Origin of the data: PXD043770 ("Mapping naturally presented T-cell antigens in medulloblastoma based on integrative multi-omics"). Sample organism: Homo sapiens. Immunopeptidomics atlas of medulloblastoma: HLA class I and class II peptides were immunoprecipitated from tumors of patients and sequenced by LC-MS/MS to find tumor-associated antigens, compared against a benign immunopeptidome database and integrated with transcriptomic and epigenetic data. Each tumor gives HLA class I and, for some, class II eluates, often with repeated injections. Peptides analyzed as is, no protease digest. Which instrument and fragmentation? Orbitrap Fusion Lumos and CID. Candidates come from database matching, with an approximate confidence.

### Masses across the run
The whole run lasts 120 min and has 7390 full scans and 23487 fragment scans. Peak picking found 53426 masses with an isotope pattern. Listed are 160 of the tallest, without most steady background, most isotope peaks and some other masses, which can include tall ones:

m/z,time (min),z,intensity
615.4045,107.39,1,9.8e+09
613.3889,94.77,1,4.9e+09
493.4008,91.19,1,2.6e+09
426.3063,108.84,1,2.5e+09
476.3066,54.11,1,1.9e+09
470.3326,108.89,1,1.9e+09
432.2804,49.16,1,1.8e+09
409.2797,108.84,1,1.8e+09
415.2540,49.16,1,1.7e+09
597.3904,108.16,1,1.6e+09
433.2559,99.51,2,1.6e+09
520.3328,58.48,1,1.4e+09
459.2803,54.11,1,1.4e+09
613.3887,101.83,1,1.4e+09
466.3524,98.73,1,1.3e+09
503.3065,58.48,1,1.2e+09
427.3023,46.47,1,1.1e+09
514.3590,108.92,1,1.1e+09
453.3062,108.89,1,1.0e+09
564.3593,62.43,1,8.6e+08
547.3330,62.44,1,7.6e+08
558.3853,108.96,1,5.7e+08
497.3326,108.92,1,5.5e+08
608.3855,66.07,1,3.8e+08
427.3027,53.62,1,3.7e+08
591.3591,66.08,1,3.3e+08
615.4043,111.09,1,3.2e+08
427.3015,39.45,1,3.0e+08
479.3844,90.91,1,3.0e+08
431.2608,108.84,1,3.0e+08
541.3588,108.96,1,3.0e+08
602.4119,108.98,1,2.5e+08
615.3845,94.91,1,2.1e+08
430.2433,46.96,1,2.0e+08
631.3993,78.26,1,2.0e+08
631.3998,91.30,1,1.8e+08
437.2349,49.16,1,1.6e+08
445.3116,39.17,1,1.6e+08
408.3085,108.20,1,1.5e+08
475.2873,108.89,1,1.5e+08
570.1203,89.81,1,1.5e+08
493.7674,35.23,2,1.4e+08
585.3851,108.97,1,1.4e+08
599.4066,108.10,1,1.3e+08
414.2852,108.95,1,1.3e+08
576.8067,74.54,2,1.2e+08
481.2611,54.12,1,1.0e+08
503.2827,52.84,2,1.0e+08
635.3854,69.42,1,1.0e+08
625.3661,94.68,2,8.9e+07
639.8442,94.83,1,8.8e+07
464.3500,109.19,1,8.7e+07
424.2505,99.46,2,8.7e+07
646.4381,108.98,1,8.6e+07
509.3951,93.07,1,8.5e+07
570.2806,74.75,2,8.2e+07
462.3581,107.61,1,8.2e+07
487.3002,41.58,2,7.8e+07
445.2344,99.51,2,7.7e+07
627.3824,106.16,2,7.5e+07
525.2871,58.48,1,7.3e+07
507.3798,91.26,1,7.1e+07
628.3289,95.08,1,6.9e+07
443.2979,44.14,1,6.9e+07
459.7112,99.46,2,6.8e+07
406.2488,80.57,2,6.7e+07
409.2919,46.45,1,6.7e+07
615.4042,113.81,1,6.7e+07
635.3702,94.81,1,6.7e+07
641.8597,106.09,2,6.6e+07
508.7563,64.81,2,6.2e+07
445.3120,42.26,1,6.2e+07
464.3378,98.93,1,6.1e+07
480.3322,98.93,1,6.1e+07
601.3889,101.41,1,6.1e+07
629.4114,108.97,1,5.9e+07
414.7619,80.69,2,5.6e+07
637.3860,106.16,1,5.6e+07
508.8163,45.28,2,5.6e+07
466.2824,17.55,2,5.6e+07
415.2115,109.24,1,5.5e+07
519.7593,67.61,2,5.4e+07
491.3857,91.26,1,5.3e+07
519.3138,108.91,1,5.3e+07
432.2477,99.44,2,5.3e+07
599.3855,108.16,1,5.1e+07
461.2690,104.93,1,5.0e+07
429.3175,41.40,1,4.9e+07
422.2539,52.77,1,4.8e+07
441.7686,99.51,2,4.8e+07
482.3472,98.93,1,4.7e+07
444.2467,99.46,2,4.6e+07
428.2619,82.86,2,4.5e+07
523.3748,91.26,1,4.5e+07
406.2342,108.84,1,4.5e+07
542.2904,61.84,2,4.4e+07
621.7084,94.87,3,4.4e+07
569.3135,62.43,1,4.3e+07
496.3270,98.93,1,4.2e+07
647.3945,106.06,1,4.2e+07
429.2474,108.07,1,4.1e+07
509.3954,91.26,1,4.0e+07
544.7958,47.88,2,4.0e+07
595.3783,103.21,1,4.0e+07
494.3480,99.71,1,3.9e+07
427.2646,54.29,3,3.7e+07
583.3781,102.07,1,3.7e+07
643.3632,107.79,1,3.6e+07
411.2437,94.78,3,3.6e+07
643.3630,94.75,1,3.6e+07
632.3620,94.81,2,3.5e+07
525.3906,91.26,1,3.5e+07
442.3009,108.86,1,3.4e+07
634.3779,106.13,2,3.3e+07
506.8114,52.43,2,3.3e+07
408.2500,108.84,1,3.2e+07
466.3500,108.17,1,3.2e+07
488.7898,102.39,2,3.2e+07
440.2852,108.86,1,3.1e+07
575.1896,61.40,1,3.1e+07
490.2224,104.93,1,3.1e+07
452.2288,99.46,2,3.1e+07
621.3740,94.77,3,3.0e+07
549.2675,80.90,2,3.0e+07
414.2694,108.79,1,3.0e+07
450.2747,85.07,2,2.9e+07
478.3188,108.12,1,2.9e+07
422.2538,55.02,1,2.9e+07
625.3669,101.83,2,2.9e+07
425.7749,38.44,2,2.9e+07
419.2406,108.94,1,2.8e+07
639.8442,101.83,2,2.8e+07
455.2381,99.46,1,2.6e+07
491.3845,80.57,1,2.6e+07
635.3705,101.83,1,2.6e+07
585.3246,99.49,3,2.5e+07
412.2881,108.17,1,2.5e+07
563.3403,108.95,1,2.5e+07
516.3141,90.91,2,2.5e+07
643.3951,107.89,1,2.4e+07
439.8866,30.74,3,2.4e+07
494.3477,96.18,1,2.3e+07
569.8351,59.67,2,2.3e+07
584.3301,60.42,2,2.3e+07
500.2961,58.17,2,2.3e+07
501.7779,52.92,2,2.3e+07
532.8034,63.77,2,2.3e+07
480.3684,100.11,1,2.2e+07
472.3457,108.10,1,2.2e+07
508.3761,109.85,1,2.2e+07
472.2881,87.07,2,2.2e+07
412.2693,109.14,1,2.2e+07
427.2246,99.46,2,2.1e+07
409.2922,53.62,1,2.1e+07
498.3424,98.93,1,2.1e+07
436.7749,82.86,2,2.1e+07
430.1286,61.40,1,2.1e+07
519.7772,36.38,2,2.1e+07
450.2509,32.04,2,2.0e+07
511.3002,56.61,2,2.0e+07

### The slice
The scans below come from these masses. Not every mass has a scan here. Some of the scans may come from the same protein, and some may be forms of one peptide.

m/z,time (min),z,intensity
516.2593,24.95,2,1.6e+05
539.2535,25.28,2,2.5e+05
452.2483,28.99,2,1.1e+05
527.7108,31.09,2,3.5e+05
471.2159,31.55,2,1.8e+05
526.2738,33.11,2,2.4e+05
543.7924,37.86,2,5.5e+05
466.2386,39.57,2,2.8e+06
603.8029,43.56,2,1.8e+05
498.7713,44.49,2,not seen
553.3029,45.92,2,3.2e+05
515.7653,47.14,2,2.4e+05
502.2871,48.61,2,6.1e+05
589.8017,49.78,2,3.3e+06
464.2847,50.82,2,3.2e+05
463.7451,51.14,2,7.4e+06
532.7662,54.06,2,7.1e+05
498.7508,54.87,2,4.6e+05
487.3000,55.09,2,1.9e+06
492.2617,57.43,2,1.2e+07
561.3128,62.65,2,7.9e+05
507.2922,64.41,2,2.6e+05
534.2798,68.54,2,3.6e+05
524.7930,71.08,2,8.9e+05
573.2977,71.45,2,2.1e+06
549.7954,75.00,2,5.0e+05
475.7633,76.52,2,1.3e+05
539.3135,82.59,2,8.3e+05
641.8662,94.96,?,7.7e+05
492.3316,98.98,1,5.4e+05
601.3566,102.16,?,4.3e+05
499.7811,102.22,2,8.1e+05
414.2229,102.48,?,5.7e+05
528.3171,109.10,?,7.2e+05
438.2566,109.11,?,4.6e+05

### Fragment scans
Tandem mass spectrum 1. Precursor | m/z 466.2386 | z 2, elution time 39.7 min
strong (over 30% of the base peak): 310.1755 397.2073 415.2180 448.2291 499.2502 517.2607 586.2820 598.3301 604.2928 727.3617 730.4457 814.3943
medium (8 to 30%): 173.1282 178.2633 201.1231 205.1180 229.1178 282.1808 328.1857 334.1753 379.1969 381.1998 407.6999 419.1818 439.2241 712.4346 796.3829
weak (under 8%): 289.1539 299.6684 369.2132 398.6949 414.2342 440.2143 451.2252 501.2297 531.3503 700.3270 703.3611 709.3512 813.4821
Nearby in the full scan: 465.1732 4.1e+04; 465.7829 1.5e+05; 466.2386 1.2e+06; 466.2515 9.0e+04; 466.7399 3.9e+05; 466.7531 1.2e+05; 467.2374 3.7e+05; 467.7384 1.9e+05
Best match: EVVSPSQSV
Posterior probability: 99%
Annotation:
201.1231: a2+
205.1180: y2+
229.1178: b2+
310.1755: b3-H2O+
328.1857: b3+
397.2073: b4-H2O+
415.2180: b4+
499.2502: y5-H2O+
517.2607: y5+
586.2820: y6-H2O+
604.2928: y6+
703.3611: y7+
709.3512: b7-H2O+
727.3617: b7+
796.3829: b8-H2O+
814.3943: b8+
Further peaks fit a co-eluting peptide: TVAQIKATV (2+), giving y5+ 531.3503, b7+ 712.4346, y7+ 730.4457, b8+ 813.4821

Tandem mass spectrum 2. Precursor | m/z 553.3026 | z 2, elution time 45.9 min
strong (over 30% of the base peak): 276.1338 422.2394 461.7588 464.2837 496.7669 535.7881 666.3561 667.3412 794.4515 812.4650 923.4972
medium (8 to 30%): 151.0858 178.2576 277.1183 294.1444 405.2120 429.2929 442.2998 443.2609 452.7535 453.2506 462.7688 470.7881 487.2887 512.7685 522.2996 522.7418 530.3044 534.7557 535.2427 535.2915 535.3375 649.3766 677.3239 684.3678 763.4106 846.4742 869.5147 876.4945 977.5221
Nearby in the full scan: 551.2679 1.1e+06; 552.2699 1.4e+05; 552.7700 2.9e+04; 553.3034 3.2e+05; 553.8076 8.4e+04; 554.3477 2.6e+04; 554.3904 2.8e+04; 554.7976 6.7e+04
Best match: QTLNNIKQF
Posterior probability: 99%
Annotation:
276.1338: y2-H2O+
277.1183: y2-NH3+
294.1444: y2+
405.2120: y3-NH3+
422.2394: y3+
461.7588: b8-H2O++
666.3561: b6-H2O+
667.3412: b6-NH3+
684.3678: b6+
763.4106: y6+
794.4515: b7-H2O+
812.4650: b7+
876.4945: y7+
923.4972: b8-NH3+

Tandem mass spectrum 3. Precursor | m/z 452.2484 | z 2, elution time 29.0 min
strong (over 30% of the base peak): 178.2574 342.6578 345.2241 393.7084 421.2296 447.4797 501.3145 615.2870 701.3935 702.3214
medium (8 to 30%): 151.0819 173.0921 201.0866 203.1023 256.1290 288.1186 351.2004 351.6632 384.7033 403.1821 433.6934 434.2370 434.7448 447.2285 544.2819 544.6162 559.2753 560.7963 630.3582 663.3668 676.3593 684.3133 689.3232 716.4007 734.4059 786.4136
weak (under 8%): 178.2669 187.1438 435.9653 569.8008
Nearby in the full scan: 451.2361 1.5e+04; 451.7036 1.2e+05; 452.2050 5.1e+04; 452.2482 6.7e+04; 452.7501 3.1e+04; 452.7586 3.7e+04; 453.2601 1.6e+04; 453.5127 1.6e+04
Best match: TTAEGVARV
Posterior probability: 99%
Annotation:
203.1023: b2+
256.1290: b3-H2O+
345.2241: y3+
351.2004: y7++
384.7033: b8-H2O++
393.7084: b8++
403.1821: b4+
501.3145: y5+
559.2753: b6+
630.3582: y6+
701.3935: y7+
786.4136: b8+

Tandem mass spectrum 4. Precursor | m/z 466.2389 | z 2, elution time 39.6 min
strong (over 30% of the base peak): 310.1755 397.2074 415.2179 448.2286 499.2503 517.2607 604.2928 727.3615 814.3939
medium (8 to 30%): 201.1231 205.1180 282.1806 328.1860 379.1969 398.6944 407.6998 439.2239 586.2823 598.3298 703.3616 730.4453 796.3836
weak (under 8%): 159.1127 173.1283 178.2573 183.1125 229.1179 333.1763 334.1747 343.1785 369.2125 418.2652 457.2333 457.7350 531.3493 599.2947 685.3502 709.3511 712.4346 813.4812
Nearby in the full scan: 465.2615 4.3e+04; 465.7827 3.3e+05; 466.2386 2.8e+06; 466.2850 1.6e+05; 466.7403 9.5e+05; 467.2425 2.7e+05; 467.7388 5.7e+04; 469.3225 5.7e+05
The same precursor as scan 1 and at about the same time. Recurring here: that scan's b3+, b4+, b7+, b8+, y2+, y5+, y6+ and y7+.
Best match: EVVSPSQSV
Posterior probability: 99%
Annotation:
201.1231: a2+
205.1180: y2+
229.1179: b2+
310.1755: b3-H2O+
328.1860: b3+
333.1763: y3+
397.2074: b4-H2O+
415.2179: b4+
457.2333: precursor-H2O++
499.2503: y5-H2O+
517.2607: y5+
586.2823: y6-H2O+
604.2928: y6+
685.3502: y7-H2O+
703.3616: y7+
709.3511: b7-H2O+
727.3615: b7+
796.3836: b8-H2O+
814.3939: b8+
Further peaks fit a co-eluting peptide: TVAQIKATV (2+), giving y4+ 418.2652, y5+ 531.3493, b7+ 712.4346, y7+ 730.4453, b8+ 813.4812

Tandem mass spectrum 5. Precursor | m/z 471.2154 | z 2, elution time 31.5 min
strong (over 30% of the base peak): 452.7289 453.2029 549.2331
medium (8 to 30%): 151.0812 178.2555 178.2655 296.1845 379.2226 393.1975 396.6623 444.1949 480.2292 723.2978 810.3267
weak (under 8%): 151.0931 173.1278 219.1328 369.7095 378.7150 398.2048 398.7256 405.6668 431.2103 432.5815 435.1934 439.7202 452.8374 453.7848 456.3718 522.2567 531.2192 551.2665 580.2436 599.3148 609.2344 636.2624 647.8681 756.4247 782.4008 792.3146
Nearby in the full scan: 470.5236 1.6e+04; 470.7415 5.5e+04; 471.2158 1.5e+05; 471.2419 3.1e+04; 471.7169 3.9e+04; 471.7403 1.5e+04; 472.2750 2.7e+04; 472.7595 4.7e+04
Best match: M(ox)ATAASSSSL
Posterior probability: 98%
Annotation:
219.1328: y2+
393.1975: y4+
398.2048: b5-CH4SO+
444.1949: b5-H2O+
480.2292: y5+
531.2192: b6-H2O+
549.2331: b6+
551.2665: y6+
636.2624: b7+
723.2978: b8+
792.3146: b9-H2O+
810.3267: b9+

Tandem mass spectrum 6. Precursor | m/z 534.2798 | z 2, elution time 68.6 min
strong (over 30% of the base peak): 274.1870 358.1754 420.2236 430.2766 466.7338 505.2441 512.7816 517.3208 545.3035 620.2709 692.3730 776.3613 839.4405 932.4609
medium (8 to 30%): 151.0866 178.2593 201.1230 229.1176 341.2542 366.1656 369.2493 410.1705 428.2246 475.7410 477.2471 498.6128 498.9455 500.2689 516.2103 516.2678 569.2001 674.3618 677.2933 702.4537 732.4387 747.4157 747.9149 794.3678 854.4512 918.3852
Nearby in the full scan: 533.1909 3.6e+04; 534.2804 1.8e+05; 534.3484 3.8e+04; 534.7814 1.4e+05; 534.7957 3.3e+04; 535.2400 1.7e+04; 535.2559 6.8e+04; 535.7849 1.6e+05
Best match: EVFFDGVRV
Posterior probability: 99%
Annotation:
201.1230: a2+
229.1176: b2+
274.1870: y2+
358.1754: b3-H2O+
410.1705: internal FFD
420.2236: y7++
428.2246: internal DGVR
430.2766: y4+
466.7338: b8-H2O++
475.7410: b8++
505.2441: b4-H2O+
545.3035: y5+
620.2709: b5-H2O+
674.3618: y6-H2O+
677.2933: b6-H2O+
692.3730: y6+
776.3613: b7-H2O+
794.3678: b7+
839.4405: y7+
932.4609: b8-H2O+

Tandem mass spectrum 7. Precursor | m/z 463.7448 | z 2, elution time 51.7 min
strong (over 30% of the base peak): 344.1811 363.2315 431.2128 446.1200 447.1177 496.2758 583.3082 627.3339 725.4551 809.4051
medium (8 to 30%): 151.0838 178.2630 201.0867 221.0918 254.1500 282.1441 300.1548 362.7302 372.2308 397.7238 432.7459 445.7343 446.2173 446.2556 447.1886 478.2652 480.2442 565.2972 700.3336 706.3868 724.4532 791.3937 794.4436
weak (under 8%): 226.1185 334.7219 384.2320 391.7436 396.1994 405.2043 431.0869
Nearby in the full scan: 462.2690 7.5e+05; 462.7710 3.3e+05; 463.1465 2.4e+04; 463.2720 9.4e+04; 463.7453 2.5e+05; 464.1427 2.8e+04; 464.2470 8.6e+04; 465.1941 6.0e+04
Best match: EVAPVSPEV
Posterior probability: 99%
Annotation:
282.1441: b3-H2O+
300.1548: b3+
344.1811: y3+
431.2128: y4+
478.2652: b5-H2O+
496.2758: b5+
565.2972: b6-H2O+
583.3082: b6+
627.3339: y6+
791.3937: b8-H2O+
809.4051: b8+

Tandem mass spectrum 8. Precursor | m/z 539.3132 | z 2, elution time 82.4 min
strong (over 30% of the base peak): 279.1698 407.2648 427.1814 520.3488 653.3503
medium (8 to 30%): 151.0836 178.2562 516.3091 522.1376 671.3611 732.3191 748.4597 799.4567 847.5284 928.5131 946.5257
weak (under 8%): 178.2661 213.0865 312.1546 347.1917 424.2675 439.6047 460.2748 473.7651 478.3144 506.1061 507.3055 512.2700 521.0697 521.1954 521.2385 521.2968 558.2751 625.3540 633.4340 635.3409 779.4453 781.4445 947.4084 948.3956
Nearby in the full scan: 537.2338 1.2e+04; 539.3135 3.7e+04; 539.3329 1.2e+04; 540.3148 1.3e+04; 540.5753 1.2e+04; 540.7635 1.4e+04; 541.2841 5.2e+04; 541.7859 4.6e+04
Best match: ETVDLIKFI
Posterior probability: 99%
Annotation:
213.0865: b2-H2O+
279.1698: y2+
312.1546: b3-H2O+
407.2648: y3+
424.2675: y7++
427.1814: b4-H2O+
473.7651: b8++
520.3488: y4+
558.2751: b5+
633.4340: y5+
653.3503: b6-H2O+
671.3611: b6+
748.4597: y6+
781.4445: b7-H2O+
799.4567: b7+
847.5284: y7+
928.5131: b8-H2O+
946.5257: b8+

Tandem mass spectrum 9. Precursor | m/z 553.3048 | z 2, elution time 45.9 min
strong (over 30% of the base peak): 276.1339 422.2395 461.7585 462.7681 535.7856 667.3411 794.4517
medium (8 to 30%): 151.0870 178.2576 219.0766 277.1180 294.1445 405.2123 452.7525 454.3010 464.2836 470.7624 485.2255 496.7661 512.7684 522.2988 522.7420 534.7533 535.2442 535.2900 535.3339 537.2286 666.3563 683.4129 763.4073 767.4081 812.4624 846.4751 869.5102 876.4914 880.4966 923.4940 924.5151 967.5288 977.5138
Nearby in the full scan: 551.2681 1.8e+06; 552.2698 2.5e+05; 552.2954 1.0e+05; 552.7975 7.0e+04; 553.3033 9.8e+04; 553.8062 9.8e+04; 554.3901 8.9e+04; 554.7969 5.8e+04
The same precursor as scan 2 and at about the same time. Shared peaks include that scan's b7+, y2+, y3+, y6+ and y7+.
Best match: QTLNNIKQF
Posterior probability: 99%
Annotation:
276.1339: y2-H2O+
277.1180: y2-NH3+
294.1445: y2+
405.2123: y3-NH3+
422.2395: y3+
461.7585: b8-H2O++
470.7624: b8++
666.3563: b6-H2O+
667.3411: b6-NH3+
763.4073: y6+
794.4517: b7-H2O+
812.4624: b7+
876.4914: y7+
923.4940: b8-NH3+

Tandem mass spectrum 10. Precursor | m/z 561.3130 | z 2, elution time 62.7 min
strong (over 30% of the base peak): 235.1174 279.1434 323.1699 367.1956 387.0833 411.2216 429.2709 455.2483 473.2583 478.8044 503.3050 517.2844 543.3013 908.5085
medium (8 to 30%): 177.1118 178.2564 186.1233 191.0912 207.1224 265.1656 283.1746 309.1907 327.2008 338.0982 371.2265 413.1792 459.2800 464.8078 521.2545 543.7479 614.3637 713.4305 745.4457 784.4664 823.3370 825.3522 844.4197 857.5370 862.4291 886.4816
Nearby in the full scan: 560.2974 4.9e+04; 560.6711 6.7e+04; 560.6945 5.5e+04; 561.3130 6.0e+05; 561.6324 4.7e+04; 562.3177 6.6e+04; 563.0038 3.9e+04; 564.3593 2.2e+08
Best match: NVYGIESVKI
Posterior probability: 90%
Annotation:
186.1233: a2+
429.2709: y4-NH3+
745.4457: y7+
844.4197: b8-H2O+
862.4291: b8+
908.5085: y8+

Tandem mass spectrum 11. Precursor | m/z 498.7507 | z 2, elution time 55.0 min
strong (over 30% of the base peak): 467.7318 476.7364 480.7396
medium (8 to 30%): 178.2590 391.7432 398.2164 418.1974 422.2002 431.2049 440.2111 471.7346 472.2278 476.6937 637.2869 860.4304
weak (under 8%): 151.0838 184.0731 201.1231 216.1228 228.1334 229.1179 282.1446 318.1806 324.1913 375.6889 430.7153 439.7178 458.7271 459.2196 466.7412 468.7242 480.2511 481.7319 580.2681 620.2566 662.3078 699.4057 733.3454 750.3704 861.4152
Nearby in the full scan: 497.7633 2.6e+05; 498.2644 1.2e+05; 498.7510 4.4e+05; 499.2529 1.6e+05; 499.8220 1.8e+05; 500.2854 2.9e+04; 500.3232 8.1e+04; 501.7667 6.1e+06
Best match: unassigned

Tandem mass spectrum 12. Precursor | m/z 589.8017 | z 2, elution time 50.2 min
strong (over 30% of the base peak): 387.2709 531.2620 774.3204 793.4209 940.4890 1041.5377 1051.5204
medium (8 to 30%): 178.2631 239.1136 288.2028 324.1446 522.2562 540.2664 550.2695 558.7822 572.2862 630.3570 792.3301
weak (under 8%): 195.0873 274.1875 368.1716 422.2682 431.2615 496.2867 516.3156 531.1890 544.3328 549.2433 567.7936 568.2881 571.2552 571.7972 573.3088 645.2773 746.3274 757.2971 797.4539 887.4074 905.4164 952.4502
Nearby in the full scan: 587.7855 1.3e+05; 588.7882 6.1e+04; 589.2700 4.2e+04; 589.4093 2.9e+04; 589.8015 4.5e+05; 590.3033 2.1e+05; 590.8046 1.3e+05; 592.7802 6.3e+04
Best match: HTFYNELRV
Posterior probability: 99%
Annotation:
239.1136: b2+
274.1875: y2+
368.1716: b3-H2O+
387.2709: y3+
516.3156: y4+
522.2562: b8-H2O++
531.2620: b8++
549.2433: b4+
630.3570: y5+
645.2773: b5-H2O+
774.3204: b6-H2O+
792.3301: b6+
793.4209: y6+
887.4074: b7-H2O+
905.4164: b7+
940.4890: y7+
1041.5377: y8+

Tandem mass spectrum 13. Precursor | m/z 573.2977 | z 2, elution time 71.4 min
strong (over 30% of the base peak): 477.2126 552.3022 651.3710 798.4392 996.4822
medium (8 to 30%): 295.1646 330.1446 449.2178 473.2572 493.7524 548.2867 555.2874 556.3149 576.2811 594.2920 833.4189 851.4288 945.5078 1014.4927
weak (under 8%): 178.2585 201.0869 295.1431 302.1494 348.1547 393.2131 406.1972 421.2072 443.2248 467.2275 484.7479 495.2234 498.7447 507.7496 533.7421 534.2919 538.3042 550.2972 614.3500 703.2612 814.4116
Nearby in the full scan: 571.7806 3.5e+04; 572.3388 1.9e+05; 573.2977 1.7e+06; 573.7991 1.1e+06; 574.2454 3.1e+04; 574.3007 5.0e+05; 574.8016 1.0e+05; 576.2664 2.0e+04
Best match: EAFFVKEYI
Posterior probability: 99%
Annotation:
201.0869: b2+
295.1431: internal FF
295.1646: y2+
330.1446: b3-H2O+
348.1547: b3+
406.1972: y3-H2O+
421.2072: internal KEY
467.2275: a4+
473.2572: y7++
477.2126: b4-H2O+
495.2234: b4+
498.7447: b8-H2O++
507.7496: b8++
534.2919: y4-H2O+
552.3022: y4+
576.2811: b5-H2O+
594.2920: b5+
651.3710: y5+
798.4392: y6+
833.4189: b7-H2O+
851.4288: b7+
945.5078: y7+
996.4822: b8-H2O+
1014.4927: b8+

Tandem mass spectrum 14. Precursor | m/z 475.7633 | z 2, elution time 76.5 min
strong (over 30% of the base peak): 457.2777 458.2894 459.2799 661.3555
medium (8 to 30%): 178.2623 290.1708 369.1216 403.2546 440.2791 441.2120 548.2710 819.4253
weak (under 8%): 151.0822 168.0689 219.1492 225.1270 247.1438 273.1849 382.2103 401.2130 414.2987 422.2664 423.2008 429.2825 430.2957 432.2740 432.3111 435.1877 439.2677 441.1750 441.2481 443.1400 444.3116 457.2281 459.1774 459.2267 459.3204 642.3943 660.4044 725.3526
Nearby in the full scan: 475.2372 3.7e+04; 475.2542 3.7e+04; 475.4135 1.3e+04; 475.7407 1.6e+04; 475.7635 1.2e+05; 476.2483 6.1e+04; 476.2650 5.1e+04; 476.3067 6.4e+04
Best match: YAAEIISAL
Posterior probability: 85%
Other possibilities: none of these (confidence 15%)
Annotation:
290.1708: y3+
403.2546: y4+
435.1877: b4+
548.2710: b5+
661.3555: b6+
819.4253: b8+

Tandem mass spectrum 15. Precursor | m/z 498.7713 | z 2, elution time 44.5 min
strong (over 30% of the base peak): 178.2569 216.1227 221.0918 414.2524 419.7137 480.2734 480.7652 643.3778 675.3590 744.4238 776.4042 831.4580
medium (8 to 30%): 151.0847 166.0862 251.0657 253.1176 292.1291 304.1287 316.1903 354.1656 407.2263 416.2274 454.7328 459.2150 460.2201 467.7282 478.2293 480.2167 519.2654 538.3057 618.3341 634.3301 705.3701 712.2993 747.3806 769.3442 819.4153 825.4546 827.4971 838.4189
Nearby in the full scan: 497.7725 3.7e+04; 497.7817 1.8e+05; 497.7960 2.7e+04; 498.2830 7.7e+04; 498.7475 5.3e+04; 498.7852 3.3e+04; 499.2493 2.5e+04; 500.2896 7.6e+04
Best match: KSVNTITSF
Posterior probability: 90%
Annotation:
166.0862: y1+
253.1176: y2+
354.1656: y3+
407.2263: b8-H2O++
416.2274: b8++
643.3778: b6+
744.4238: b7+
831.4580: b8+

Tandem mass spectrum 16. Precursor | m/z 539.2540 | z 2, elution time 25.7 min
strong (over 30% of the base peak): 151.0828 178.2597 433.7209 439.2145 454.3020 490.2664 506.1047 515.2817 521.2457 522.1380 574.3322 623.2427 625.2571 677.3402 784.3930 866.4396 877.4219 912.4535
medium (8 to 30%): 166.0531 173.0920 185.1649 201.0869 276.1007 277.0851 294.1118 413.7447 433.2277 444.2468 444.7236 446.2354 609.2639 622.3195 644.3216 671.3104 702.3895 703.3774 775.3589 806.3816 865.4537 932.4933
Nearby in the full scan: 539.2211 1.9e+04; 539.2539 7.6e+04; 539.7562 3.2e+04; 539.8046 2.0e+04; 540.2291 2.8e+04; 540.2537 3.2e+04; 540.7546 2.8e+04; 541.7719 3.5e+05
Best match: AEAENRLQM(ox)
Posterior probability: 99%
Annotation:
166.0531: y1+
173.0920: a2+
201.0869: b2+
276.1007: y2-H2O+
277.0851: y2-NH3+
294.1118: y2+
439.2145: y7++
671.3104: b6+
677.3402: y5+
784.3930: b7+
806.3816: y6+
877.4219: y7+
912.4535: b8+

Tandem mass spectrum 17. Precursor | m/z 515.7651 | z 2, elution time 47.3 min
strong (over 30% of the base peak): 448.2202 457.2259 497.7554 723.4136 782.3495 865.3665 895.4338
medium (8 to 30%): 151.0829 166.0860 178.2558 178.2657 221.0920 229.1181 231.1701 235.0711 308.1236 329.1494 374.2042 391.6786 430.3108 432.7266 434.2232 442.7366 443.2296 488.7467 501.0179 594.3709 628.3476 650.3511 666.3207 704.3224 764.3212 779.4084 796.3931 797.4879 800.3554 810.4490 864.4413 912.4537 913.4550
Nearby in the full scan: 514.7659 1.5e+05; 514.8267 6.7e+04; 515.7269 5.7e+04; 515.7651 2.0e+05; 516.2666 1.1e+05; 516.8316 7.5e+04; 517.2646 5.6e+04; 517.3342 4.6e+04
Best match: ETATM(ox)HILV
Posterior probability: 90%
Annotation:
231.1701: y2+
391.6786: b7-H2O++
448.2202: b8-H2O++
457.2259: b8++
628.3476: y5+
782.3495: b7-H2O+
800.3554: b7+
895.4338: b8-H2O+

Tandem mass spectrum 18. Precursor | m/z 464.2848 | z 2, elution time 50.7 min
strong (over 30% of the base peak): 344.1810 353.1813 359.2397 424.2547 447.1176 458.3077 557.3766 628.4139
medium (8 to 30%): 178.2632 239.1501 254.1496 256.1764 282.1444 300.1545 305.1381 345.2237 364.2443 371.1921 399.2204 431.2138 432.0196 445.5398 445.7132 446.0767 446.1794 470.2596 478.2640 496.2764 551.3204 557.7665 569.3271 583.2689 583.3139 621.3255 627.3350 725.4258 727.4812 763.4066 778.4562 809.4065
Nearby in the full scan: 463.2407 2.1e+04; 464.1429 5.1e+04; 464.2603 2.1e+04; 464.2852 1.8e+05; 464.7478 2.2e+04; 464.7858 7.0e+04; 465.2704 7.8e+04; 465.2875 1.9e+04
Best match: EAVAVVRAL
Posterior probability: 99%
Annotation:
256.1764: internal VR
282.1444: b3-H2O+
300.1545: b3+
353.1813: b4-H2O+
359.2397: y3+
364.2443: y7++
371.1921: b4+
458.3077: y4+
470.2596: b5+
551.3204: b6-H2O+
557.3766: y5+
569.3271: b6+
628.4139: y6+
725.4258: b7+
727.4812: y7+
778.4562: b8-H2O+
Further peaks fit a co-eluting peptide: EVAPVSPEV (2+), giving y3+ 344.1810, y4+ 431.2138, b5+ 496.2764, y6+ 627.3350, b8+ 809.4065

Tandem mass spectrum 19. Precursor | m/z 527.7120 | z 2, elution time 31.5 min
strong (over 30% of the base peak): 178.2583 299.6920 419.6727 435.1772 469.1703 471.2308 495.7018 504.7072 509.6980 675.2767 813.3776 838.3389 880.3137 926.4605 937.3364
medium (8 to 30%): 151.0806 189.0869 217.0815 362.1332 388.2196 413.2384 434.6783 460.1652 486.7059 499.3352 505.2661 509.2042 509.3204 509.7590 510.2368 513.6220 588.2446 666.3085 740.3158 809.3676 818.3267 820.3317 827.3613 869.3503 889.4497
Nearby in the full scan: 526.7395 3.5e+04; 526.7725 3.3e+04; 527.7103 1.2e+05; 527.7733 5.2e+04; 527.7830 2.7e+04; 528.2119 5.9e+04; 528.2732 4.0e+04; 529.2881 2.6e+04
Best match: DTYSHM(ox)EGV
Posterior probability: 99%
Annotation:
189.0869: a2+
217.0815: b2+
362.1332: b3-H2O+
419.6727: y7++
460.1652: b8-H2O++
469.1703: b8++
588.2446: y5+
675.2767: y6+
820.3317: y7-H2O+
838.3389: y7+
880.3137: b7+
937.3364: b8+

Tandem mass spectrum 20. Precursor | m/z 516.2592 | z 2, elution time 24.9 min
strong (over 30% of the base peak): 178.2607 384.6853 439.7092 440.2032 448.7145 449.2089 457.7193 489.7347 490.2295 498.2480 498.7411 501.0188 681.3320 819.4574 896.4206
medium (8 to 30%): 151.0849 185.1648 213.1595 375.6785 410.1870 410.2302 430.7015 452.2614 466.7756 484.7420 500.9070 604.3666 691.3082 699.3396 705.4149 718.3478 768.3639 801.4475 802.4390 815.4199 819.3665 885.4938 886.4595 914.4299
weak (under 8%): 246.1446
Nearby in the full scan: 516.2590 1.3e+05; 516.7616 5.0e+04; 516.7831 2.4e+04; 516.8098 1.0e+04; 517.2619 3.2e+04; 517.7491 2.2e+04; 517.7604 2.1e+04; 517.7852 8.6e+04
Best match: EAIRDNSQV
Posterior probability: 99%
Annotation:
246.1446: y2+
384.6853: b7-H2O++
448.7145: b8-H2O++
449.2089: b8-NH3++
452.2614: b4-H2O+
457.7193: b8++
681.3320: b6-H2O+
699.3396: b6+
718.3478: y6+
768.3639: b7-H2O+
896.4206: b8-H2O+
914.4299: b8+

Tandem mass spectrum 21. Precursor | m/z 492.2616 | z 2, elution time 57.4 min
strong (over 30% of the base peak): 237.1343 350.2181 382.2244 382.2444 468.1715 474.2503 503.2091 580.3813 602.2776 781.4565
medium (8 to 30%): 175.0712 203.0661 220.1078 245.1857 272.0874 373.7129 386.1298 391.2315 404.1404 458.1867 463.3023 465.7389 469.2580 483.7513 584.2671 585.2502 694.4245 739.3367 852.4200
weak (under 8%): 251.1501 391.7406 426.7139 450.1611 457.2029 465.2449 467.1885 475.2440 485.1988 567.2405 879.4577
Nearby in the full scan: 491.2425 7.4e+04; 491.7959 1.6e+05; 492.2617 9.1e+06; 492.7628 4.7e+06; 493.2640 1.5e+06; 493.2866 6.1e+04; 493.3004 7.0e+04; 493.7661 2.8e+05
Best match: DSSNVVHLI
Posterior probability: 99%
Annotation:
175.0712: a2+
203.0661: b2+
237.1343: internal VH
245.1857: y2+
251.1501: internal HL
272.0874: b3-H2O+
350.2181: internal VHL
382.2244: y7-H2O++
382.2444: y3+
386.1298: b4-H2O+
391.2315: y7++
404.1404: b4+
426.7139: b8++
463.3023: y4-H2O+
483.7513: precursor-NH3++
485.1988: b5-H2O+
503.2091: b5+
580.3813: y5+
584.2671: b6-H2O+
585.2502: b6-NH3+
602.2776: b6+
694.4245: y6+
739.3367: b7+
781.4565: y7+
852.4200: b8+

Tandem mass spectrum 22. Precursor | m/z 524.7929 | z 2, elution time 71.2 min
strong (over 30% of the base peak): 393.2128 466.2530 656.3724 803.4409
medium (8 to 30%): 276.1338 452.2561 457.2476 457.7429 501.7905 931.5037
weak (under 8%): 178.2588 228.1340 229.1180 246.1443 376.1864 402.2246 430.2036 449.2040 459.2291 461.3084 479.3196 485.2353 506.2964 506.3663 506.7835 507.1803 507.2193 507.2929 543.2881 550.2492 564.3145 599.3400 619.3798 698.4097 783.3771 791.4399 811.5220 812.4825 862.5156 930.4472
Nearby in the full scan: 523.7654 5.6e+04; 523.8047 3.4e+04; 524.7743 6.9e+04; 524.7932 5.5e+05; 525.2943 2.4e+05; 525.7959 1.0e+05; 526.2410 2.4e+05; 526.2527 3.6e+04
Best match: DASRLIFQV
Posterior probability: 99%
Annotation:
228.1340: y2-H2O+
229.1180: y2-NH3+
246.1443: y2+
276.1338: internal FQ
376.1864: y3-NH3+
393.2128: y3+
402.2246: b7++
430.2036: b4+
457.2476: b8-H2O++
457.7429: b8-NH3++
466.2530: b8++
506.2964: y4+
543.2881: b5+
619.3798: y5+
656.3724: b6+
803.4409: b7+
862.5156: y7+
931.5037: b8+

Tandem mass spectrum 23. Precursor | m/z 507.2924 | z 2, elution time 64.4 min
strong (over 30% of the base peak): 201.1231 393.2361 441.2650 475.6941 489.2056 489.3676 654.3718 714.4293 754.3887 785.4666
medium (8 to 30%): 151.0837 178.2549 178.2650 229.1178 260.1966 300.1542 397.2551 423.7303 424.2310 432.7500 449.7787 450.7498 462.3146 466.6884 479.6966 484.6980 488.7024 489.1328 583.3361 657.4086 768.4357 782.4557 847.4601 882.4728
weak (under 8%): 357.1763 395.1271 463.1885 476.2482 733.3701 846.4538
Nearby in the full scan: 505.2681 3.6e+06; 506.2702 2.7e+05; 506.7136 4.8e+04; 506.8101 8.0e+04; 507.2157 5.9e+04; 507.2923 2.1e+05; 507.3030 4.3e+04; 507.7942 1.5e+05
Best match: DIAGFIHKI
Posterior probability: 99%
Annotation:
201.1231: a2+
229.1178: b2+
260.1966: y2+
300.1542: b3+
357.1763: b4+
393.2361: y7++
397.2551: y3+
441.2650: y8-NH3++
449.7787: y8++
657.4086: y5+
714.4293: y6+
754.3887: b7+
768.4357: y7-NH3+
785.4666: y7+

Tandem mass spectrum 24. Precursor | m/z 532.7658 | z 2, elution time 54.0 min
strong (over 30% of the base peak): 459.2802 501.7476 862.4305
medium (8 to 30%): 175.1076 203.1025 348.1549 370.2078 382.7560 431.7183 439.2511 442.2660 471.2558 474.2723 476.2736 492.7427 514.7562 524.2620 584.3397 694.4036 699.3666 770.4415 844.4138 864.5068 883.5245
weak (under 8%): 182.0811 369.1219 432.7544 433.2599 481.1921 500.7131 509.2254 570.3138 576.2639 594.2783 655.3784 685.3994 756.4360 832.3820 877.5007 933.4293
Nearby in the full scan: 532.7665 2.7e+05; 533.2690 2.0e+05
Best match: TTYDLTHTL
Posterior probability: 99%
Annotation:
175.1076: a2+
203.1025: b2+
348.1549: b3-H2O+
370.2078: y3+
431.7183: y7++
471.2558: y4+
481.1921: b4+
576.2639: b5-H2O+
584.3397: y5+
594.2783: b5+
699.3666: y6+
832.3820: b7+
844.4138: y7-H2O+
862.4305: y7+
933.4293: b8+

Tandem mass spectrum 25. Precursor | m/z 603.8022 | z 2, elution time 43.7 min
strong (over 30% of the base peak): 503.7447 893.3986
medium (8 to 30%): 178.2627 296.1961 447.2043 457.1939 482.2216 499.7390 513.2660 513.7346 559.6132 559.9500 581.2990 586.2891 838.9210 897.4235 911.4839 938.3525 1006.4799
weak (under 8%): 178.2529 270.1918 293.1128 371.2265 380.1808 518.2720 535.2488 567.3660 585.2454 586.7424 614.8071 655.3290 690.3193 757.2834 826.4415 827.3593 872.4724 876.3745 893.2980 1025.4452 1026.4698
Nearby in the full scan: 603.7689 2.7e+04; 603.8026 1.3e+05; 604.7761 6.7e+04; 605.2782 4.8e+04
Best match: VTLPDEKQNY
Posterior probability: 99%
Annotation:
296.1961: b3-H2O+
447.2043: y7++
503.7447: y8++
513.2660: b9++
535.2488: y4-NH3+
655.3290: b6+
876.3745: y7-NH3+
893.3986: y7+
911.4839: b8+
1006.4799: y8+

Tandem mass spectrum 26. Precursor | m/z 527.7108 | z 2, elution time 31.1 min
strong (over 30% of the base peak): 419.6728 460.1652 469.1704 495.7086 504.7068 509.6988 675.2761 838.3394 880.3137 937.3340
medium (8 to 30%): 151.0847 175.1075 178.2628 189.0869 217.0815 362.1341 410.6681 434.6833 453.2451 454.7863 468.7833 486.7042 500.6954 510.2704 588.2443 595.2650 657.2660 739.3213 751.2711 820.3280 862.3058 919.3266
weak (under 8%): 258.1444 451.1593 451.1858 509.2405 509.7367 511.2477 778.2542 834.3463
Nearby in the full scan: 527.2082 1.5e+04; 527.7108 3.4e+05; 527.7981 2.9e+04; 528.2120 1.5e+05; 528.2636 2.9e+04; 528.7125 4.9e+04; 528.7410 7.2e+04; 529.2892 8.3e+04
The same precursor as scan 19 and at about the same time. The peaks in common include that scan's b2+, b7+, b8+, b8++, y5+, y6+, y7+ and y7++.
Best match: DTYSHM(ox)EGV
Posterior probability: 99%
Annotation:
175.1075: y2+
189.0869: a2+
217.0815: b2+
362.1341: b3-H2O+
410.6681: y7-H2O++
419.6728: y7++
451.1858: y4+
460.1652: b8-H2O++
469.1704: b8++
495.7086: precursor-CH4SO++
588.2443: y5+
657.2660: y6-H2O+
675.2761: y6+
751.2711: b6+
820.3280: y7-H2O+
838.3394: y7+
862.3058: b7-H2O+
880.3137: b7+
919.3266: b8-H2O+
937.3340: b8+

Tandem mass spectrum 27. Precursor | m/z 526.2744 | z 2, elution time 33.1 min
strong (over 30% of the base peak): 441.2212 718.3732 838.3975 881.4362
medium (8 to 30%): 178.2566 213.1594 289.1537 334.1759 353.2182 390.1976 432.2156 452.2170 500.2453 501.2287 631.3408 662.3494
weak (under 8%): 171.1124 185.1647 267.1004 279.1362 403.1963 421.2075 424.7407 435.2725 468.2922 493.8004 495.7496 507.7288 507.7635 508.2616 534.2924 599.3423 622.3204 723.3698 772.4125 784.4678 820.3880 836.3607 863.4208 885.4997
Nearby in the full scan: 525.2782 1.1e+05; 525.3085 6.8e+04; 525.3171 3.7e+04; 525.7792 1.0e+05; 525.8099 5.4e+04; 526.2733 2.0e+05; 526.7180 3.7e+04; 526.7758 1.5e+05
Best match: AVYSIQNEK
Posterior probability: 99%
Annotation:
171.1124: b2+
334.1759: b3+
390.1976: y3+
403.1963: b4-H2O+
421.2075: b4+
432.2156: y7-H2O++
441.2212: y7++
500.2453: y4-H2O+
501.2287: y4-NH3+
534.2924: b5+
631.3408: y5+
662.3494: b6+
718.3732: y6+
863.4208: y7-H2O+
881.4362: y7+

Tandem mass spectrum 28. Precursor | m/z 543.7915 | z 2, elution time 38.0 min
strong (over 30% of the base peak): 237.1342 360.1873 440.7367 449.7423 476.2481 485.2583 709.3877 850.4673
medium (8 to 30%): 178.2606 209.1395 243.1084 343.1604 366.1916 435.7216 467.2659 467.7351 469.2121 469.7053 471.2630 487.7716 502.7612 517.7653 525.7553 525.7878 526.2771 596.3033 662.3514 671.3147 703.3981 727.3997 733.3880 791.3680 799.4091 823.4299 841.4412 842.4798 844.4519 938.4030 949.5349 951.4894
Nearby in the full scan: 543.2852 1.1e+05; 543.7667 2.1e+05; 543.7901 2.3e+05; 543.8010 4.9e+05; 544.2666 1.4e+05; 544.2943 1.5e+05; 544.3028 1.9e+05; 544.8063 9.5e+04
Best match: EINKELNQV
Posterior probability: 99%
Annotation:
343.1604: y3-NH3+
360.1873: y3+
467.2659: b4-H2O+
476.2481: b8-H2O++
485.2583: b8++
596.3033: b5-H2O+
709.3877: b6-H2O+
727.3997: b6+
823.4299: b7-H2O+
841.4412: b7+
844.4519: y7+
951.4894: b8-H2O+
Further peaks fit a co-eluting peptide: HVFTGEKVAV (2+), giving b2+ 237.1342, b6+ 671.3147, y7+ 703.3981, b7+ 799.4091, y8+ 850.4673, y9+ 949.5349

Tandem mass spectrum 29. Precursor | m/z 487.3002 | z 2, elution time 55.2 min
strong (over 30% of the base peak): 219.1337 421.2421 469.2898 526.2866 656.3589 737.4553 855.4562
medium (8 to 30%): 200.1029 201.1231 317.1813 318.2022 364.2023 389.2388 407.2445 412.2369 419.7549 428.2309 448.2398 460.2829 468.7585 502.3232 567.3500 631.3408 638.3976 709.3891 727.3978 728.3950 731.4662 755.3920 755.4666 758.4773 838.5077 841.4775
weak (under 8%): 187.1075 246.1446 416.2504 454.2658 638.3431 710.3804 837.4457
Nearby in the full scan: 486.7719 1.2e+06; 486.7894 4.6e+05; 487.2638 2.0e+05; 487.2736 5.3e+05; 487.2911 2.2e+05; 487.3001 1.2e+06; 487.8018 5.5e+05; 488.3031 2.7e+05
Best match: ELTKIAVTV
Posterior probability: 99%
Annotation:
201.1231: y2-H2O+
219.1337: y2+
318.2022: y3+
389.2388: y4+
419.7549: b8-H2O++
454.2658: b4-H2O+
502.3232: y5+
567.3500: b5-H2O+
731.4662: y7+
737.4553: b7-H2O+
755.4666: b7+
838.5077: b8-H2O+
Further peaks fit a co-eluting peptide: EVINTVAQV (2+), giving y2+ 246.1446, y3+ 317.1813, y4+ 416.2504, y6+ 631.3408, b6+ 656.3589, b7+ 727.3978, b8+ 855.4562

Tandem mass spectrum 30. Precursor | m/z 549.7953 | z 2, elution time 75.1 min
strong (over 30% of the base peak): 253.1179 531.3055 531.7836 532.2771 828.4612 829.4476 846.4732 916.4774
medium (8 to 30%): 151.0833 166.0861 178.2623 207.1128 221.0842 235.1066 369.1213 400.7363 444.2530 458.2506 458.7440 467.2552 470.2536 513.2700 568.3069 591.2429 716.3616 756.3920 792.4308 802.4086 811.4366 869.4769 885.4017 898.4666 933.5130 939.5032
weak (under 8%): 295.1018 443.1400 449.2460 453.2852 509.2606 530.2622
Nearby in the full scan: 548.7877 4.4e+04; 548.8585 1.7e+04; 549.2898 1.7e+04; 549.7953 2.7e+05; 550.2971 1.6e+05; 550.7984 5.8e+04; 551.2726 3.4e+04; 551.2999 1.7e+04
Best match: QTLKDFISF
Posterior probability: 99%
Annotation:
166.0861: y1+
235.1066: y2-H2O+
253.1179: y2+
453.2852: b4-H2O+
458.2506: b8-H2O++
458.7440: b8-NH3++
467.2552: b8++
513.2700: y4+
568.3069: b5-H2O+
716.3616: b6-NH3+
756.3920: y6+
828.4612: b7-H2O+
829.4476: b7-NH3+
846.4732: b7+
869.4769: y7+
916.4774: b8-NH3+

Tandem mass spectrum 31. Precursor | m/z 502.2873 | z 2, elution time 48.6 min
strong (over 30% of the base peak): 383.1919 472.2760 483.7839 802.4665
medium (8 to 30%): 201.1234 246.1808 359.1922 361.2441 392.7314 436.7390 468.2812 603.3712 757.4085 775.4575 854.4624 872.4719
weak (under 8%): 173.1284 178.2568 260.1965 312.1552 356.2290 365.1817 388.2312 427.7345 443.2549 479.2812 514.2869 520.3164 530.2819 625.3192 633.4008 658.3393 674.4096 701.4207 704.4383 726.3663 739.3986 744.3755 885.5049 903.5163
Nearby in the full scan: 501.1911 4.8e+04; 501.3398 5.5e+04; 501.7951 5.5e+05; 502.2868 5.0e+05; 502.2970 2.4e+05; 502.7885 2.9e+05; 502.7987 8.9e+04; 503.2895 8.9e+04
Best match: EVTAIETKL
Posterior probability: 99%
Annotation:
201.1234: a2+
260.1965: y2+
312.1552: b3-H2O+
359.1922: internal ETK
361.2441: y3+
383.1919: b4-H2O+
388.2312: y7++
427.7345: b8-H2O++
436.7390: b8++
472.2760: y4-H2O+
514.2869: b5+
603.3712: y5+
625.3192: b6-H2O+
674.4096: y6+
726.3663: b7-H2O+
744.3755: b7+
775.4575: y7+
854.4624: b8-H2O+
872.4719: b8+
Further peaks fit a co-eluting peptide: VTTDIQVKV (2+), giving y2+ 246.1808, b5+ 530.2819, b6+ 658.3393, y6+ 701.4207, b7+ 757.4085, y7+ 802.4665, b8+ 885.5049, y8+ 903.5163

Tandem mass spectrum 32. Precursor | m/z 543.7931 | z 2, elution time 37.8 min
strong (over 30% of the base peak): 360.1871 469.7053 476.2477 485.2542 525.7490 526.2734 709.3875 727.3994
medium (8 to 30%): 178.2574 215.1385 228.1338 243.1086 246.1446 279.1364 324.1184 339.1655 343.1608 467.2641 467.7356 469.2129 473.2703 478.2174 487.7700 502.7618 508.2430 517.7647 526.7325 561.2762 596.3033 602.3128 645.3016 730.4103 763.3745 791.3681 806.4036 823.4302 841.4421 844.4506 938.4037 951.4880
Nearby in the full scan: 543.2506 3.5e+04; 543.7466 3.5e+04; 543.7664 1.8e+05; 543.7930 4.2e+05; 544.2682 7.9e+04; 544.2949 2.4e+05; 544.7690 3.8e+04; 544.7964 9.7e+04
Same precursor as scan 28 and at about the same time. Shared peaks include scan 28's b6+, b7+, b8++, y3+ and y7+.
Best match: EINKELNQV
Posterior probability: 99%
Annotation:
215.1385: a2+
228.1338: y2-H2O+
243.1086: internal NQ
246.1446: y2+
339.1655: b3-H2O+
343.1608: y3-NH3+
360.1871: y3+
467.2641: b4-H2O+
473.2703: y4+
476.2477: b8-H2O++
485.2542: b8++
596.3033: b5-H2O+
602.3128: y5+
709.3875: b6-H2O+
727.3994: b6+
730.4103: y6+
823.4302: b7-H2O+
841.4421: b7+
844.4506: y7+
951.4880: b8-H2O+

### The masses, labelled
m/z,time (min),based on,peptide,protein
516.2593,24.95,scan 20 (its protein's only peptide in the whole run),EAIRDNSQV,CAVIN2 (rests on one peptide)
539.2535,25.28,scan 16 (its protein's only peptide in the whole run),AEAENRLQM(ox),MAB21L1 (rests on one peptide)
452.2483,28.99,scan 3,TTAEGVARV,GRIA2 (or a close relative)
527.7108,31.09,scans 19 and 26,DTYSHM(ox)EGV,MAP1B
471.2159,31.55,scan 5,M(ox)ATAASSSSL,ACTG1 (or a close relative)
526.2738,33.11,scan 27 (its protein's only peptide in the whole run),AVYSIQNEK,PLSCR4 (rests on one peptide)
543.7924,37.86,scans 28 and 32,EINKELNQV,SMC1A
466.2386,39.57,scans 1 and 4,EVVSPSQSV,MAP1B
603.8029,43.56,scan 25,VTLPDEKQNY,DDX1
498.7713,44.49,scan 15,KSVNTITSF,GRIA2
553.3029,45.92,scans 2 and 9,QTLNNIKQF,DDX1
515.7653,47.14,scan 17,ETATM(ox)HILV,INTS1
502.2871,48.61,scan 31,EVTAIETKL,SMC1A
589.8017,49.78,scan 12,HTFYNELRV,ACTG1 (or a close relative)
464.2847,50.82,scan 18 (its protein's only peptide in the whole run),EAVAVVRAL,ZNF394 (rests on one peptide)
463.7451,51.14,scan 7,EVAPVSPEV,MAP1B
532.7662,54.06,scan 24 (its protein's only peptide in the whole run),TTYDLTHTL,SACM1L (rests on one peptide)
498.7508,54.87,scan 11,no label,-
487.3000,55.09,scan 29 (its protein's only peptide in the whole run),ELTKIAVTV,WFS1 (rests on one peptide)
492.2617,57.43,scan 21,DSSNVVHLI,ITGB2
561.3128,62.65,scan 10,NVYGIESVKI,GRIA2
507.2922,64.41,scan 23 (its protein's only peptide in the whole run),DIAGFIHKI,TASOR (rests on one peptide)
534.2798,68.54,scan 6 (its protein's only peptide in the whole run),EVFFDGVRV,ACADVL (rests on one peptide)
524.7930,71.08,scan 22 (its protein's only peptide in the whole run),DASRLIFQV,CAMK1 (rests on one peptide)
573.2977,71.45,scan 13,EAFFVKEYI,DOCK4
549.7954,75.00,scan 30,QTLKDFISF,DOCK4
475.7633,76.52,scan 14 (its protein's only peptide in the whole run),YAAEIISAL,PRKCH (rests on one peptide)
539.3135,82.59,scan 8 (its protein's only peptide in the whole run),ETVDLIKFI,AFF1 (rests on one peptide)
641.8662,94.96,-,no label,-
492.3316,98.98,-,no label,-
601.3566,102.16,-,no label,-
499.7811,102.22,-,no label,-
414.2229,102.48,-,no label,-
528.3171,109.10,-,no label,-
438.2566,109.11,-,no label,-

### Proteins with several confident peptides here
- Scans 1, 4, 7, 19 and 26: 3 peptides of Microtubule-associated protein 1B (MAP1B, P46821). These scans cover residues 1293-1301, 1319-1327 and 1541-1549 of its 2468 residues.
- Scans 2, 9 and 25: 2 peptides of ATP-dependent RNA helicase DDX1 (DDX1, Q92499). These scans cover residues 301-309 and 590-599 of its 740 residues.
- Scans 3, 10 and 15: 3 peptides of Glutamate receptor 2 (GRIA2, P42262). These scans cover residues 95-103, 706-714 and 874-883 of its 883 residues. 1 of the peptides could also come from a close relative.
- Scans 5 and 12: 2 peptides of Actin, cytoplasmic 2 (ACTG1, P63261). These scans cover residues 88-96 and 227-236 of its 375 residues. Each could also come from a close relative.
- Scans 13 and 30: 2 peptides of Dedicator of cytokinesis protein 4 (DOCK4, Q8N1I0). These scans cover residues 436-444 and 1522-1530 of its 1966 residues.
- Scans 28, 31 and 32: 2 peptides of Structural maintenance of chromosomes protein 1A (SMC1A, Q14683). These scans cover residues 472-480 and 911-919 of its 1233 residues.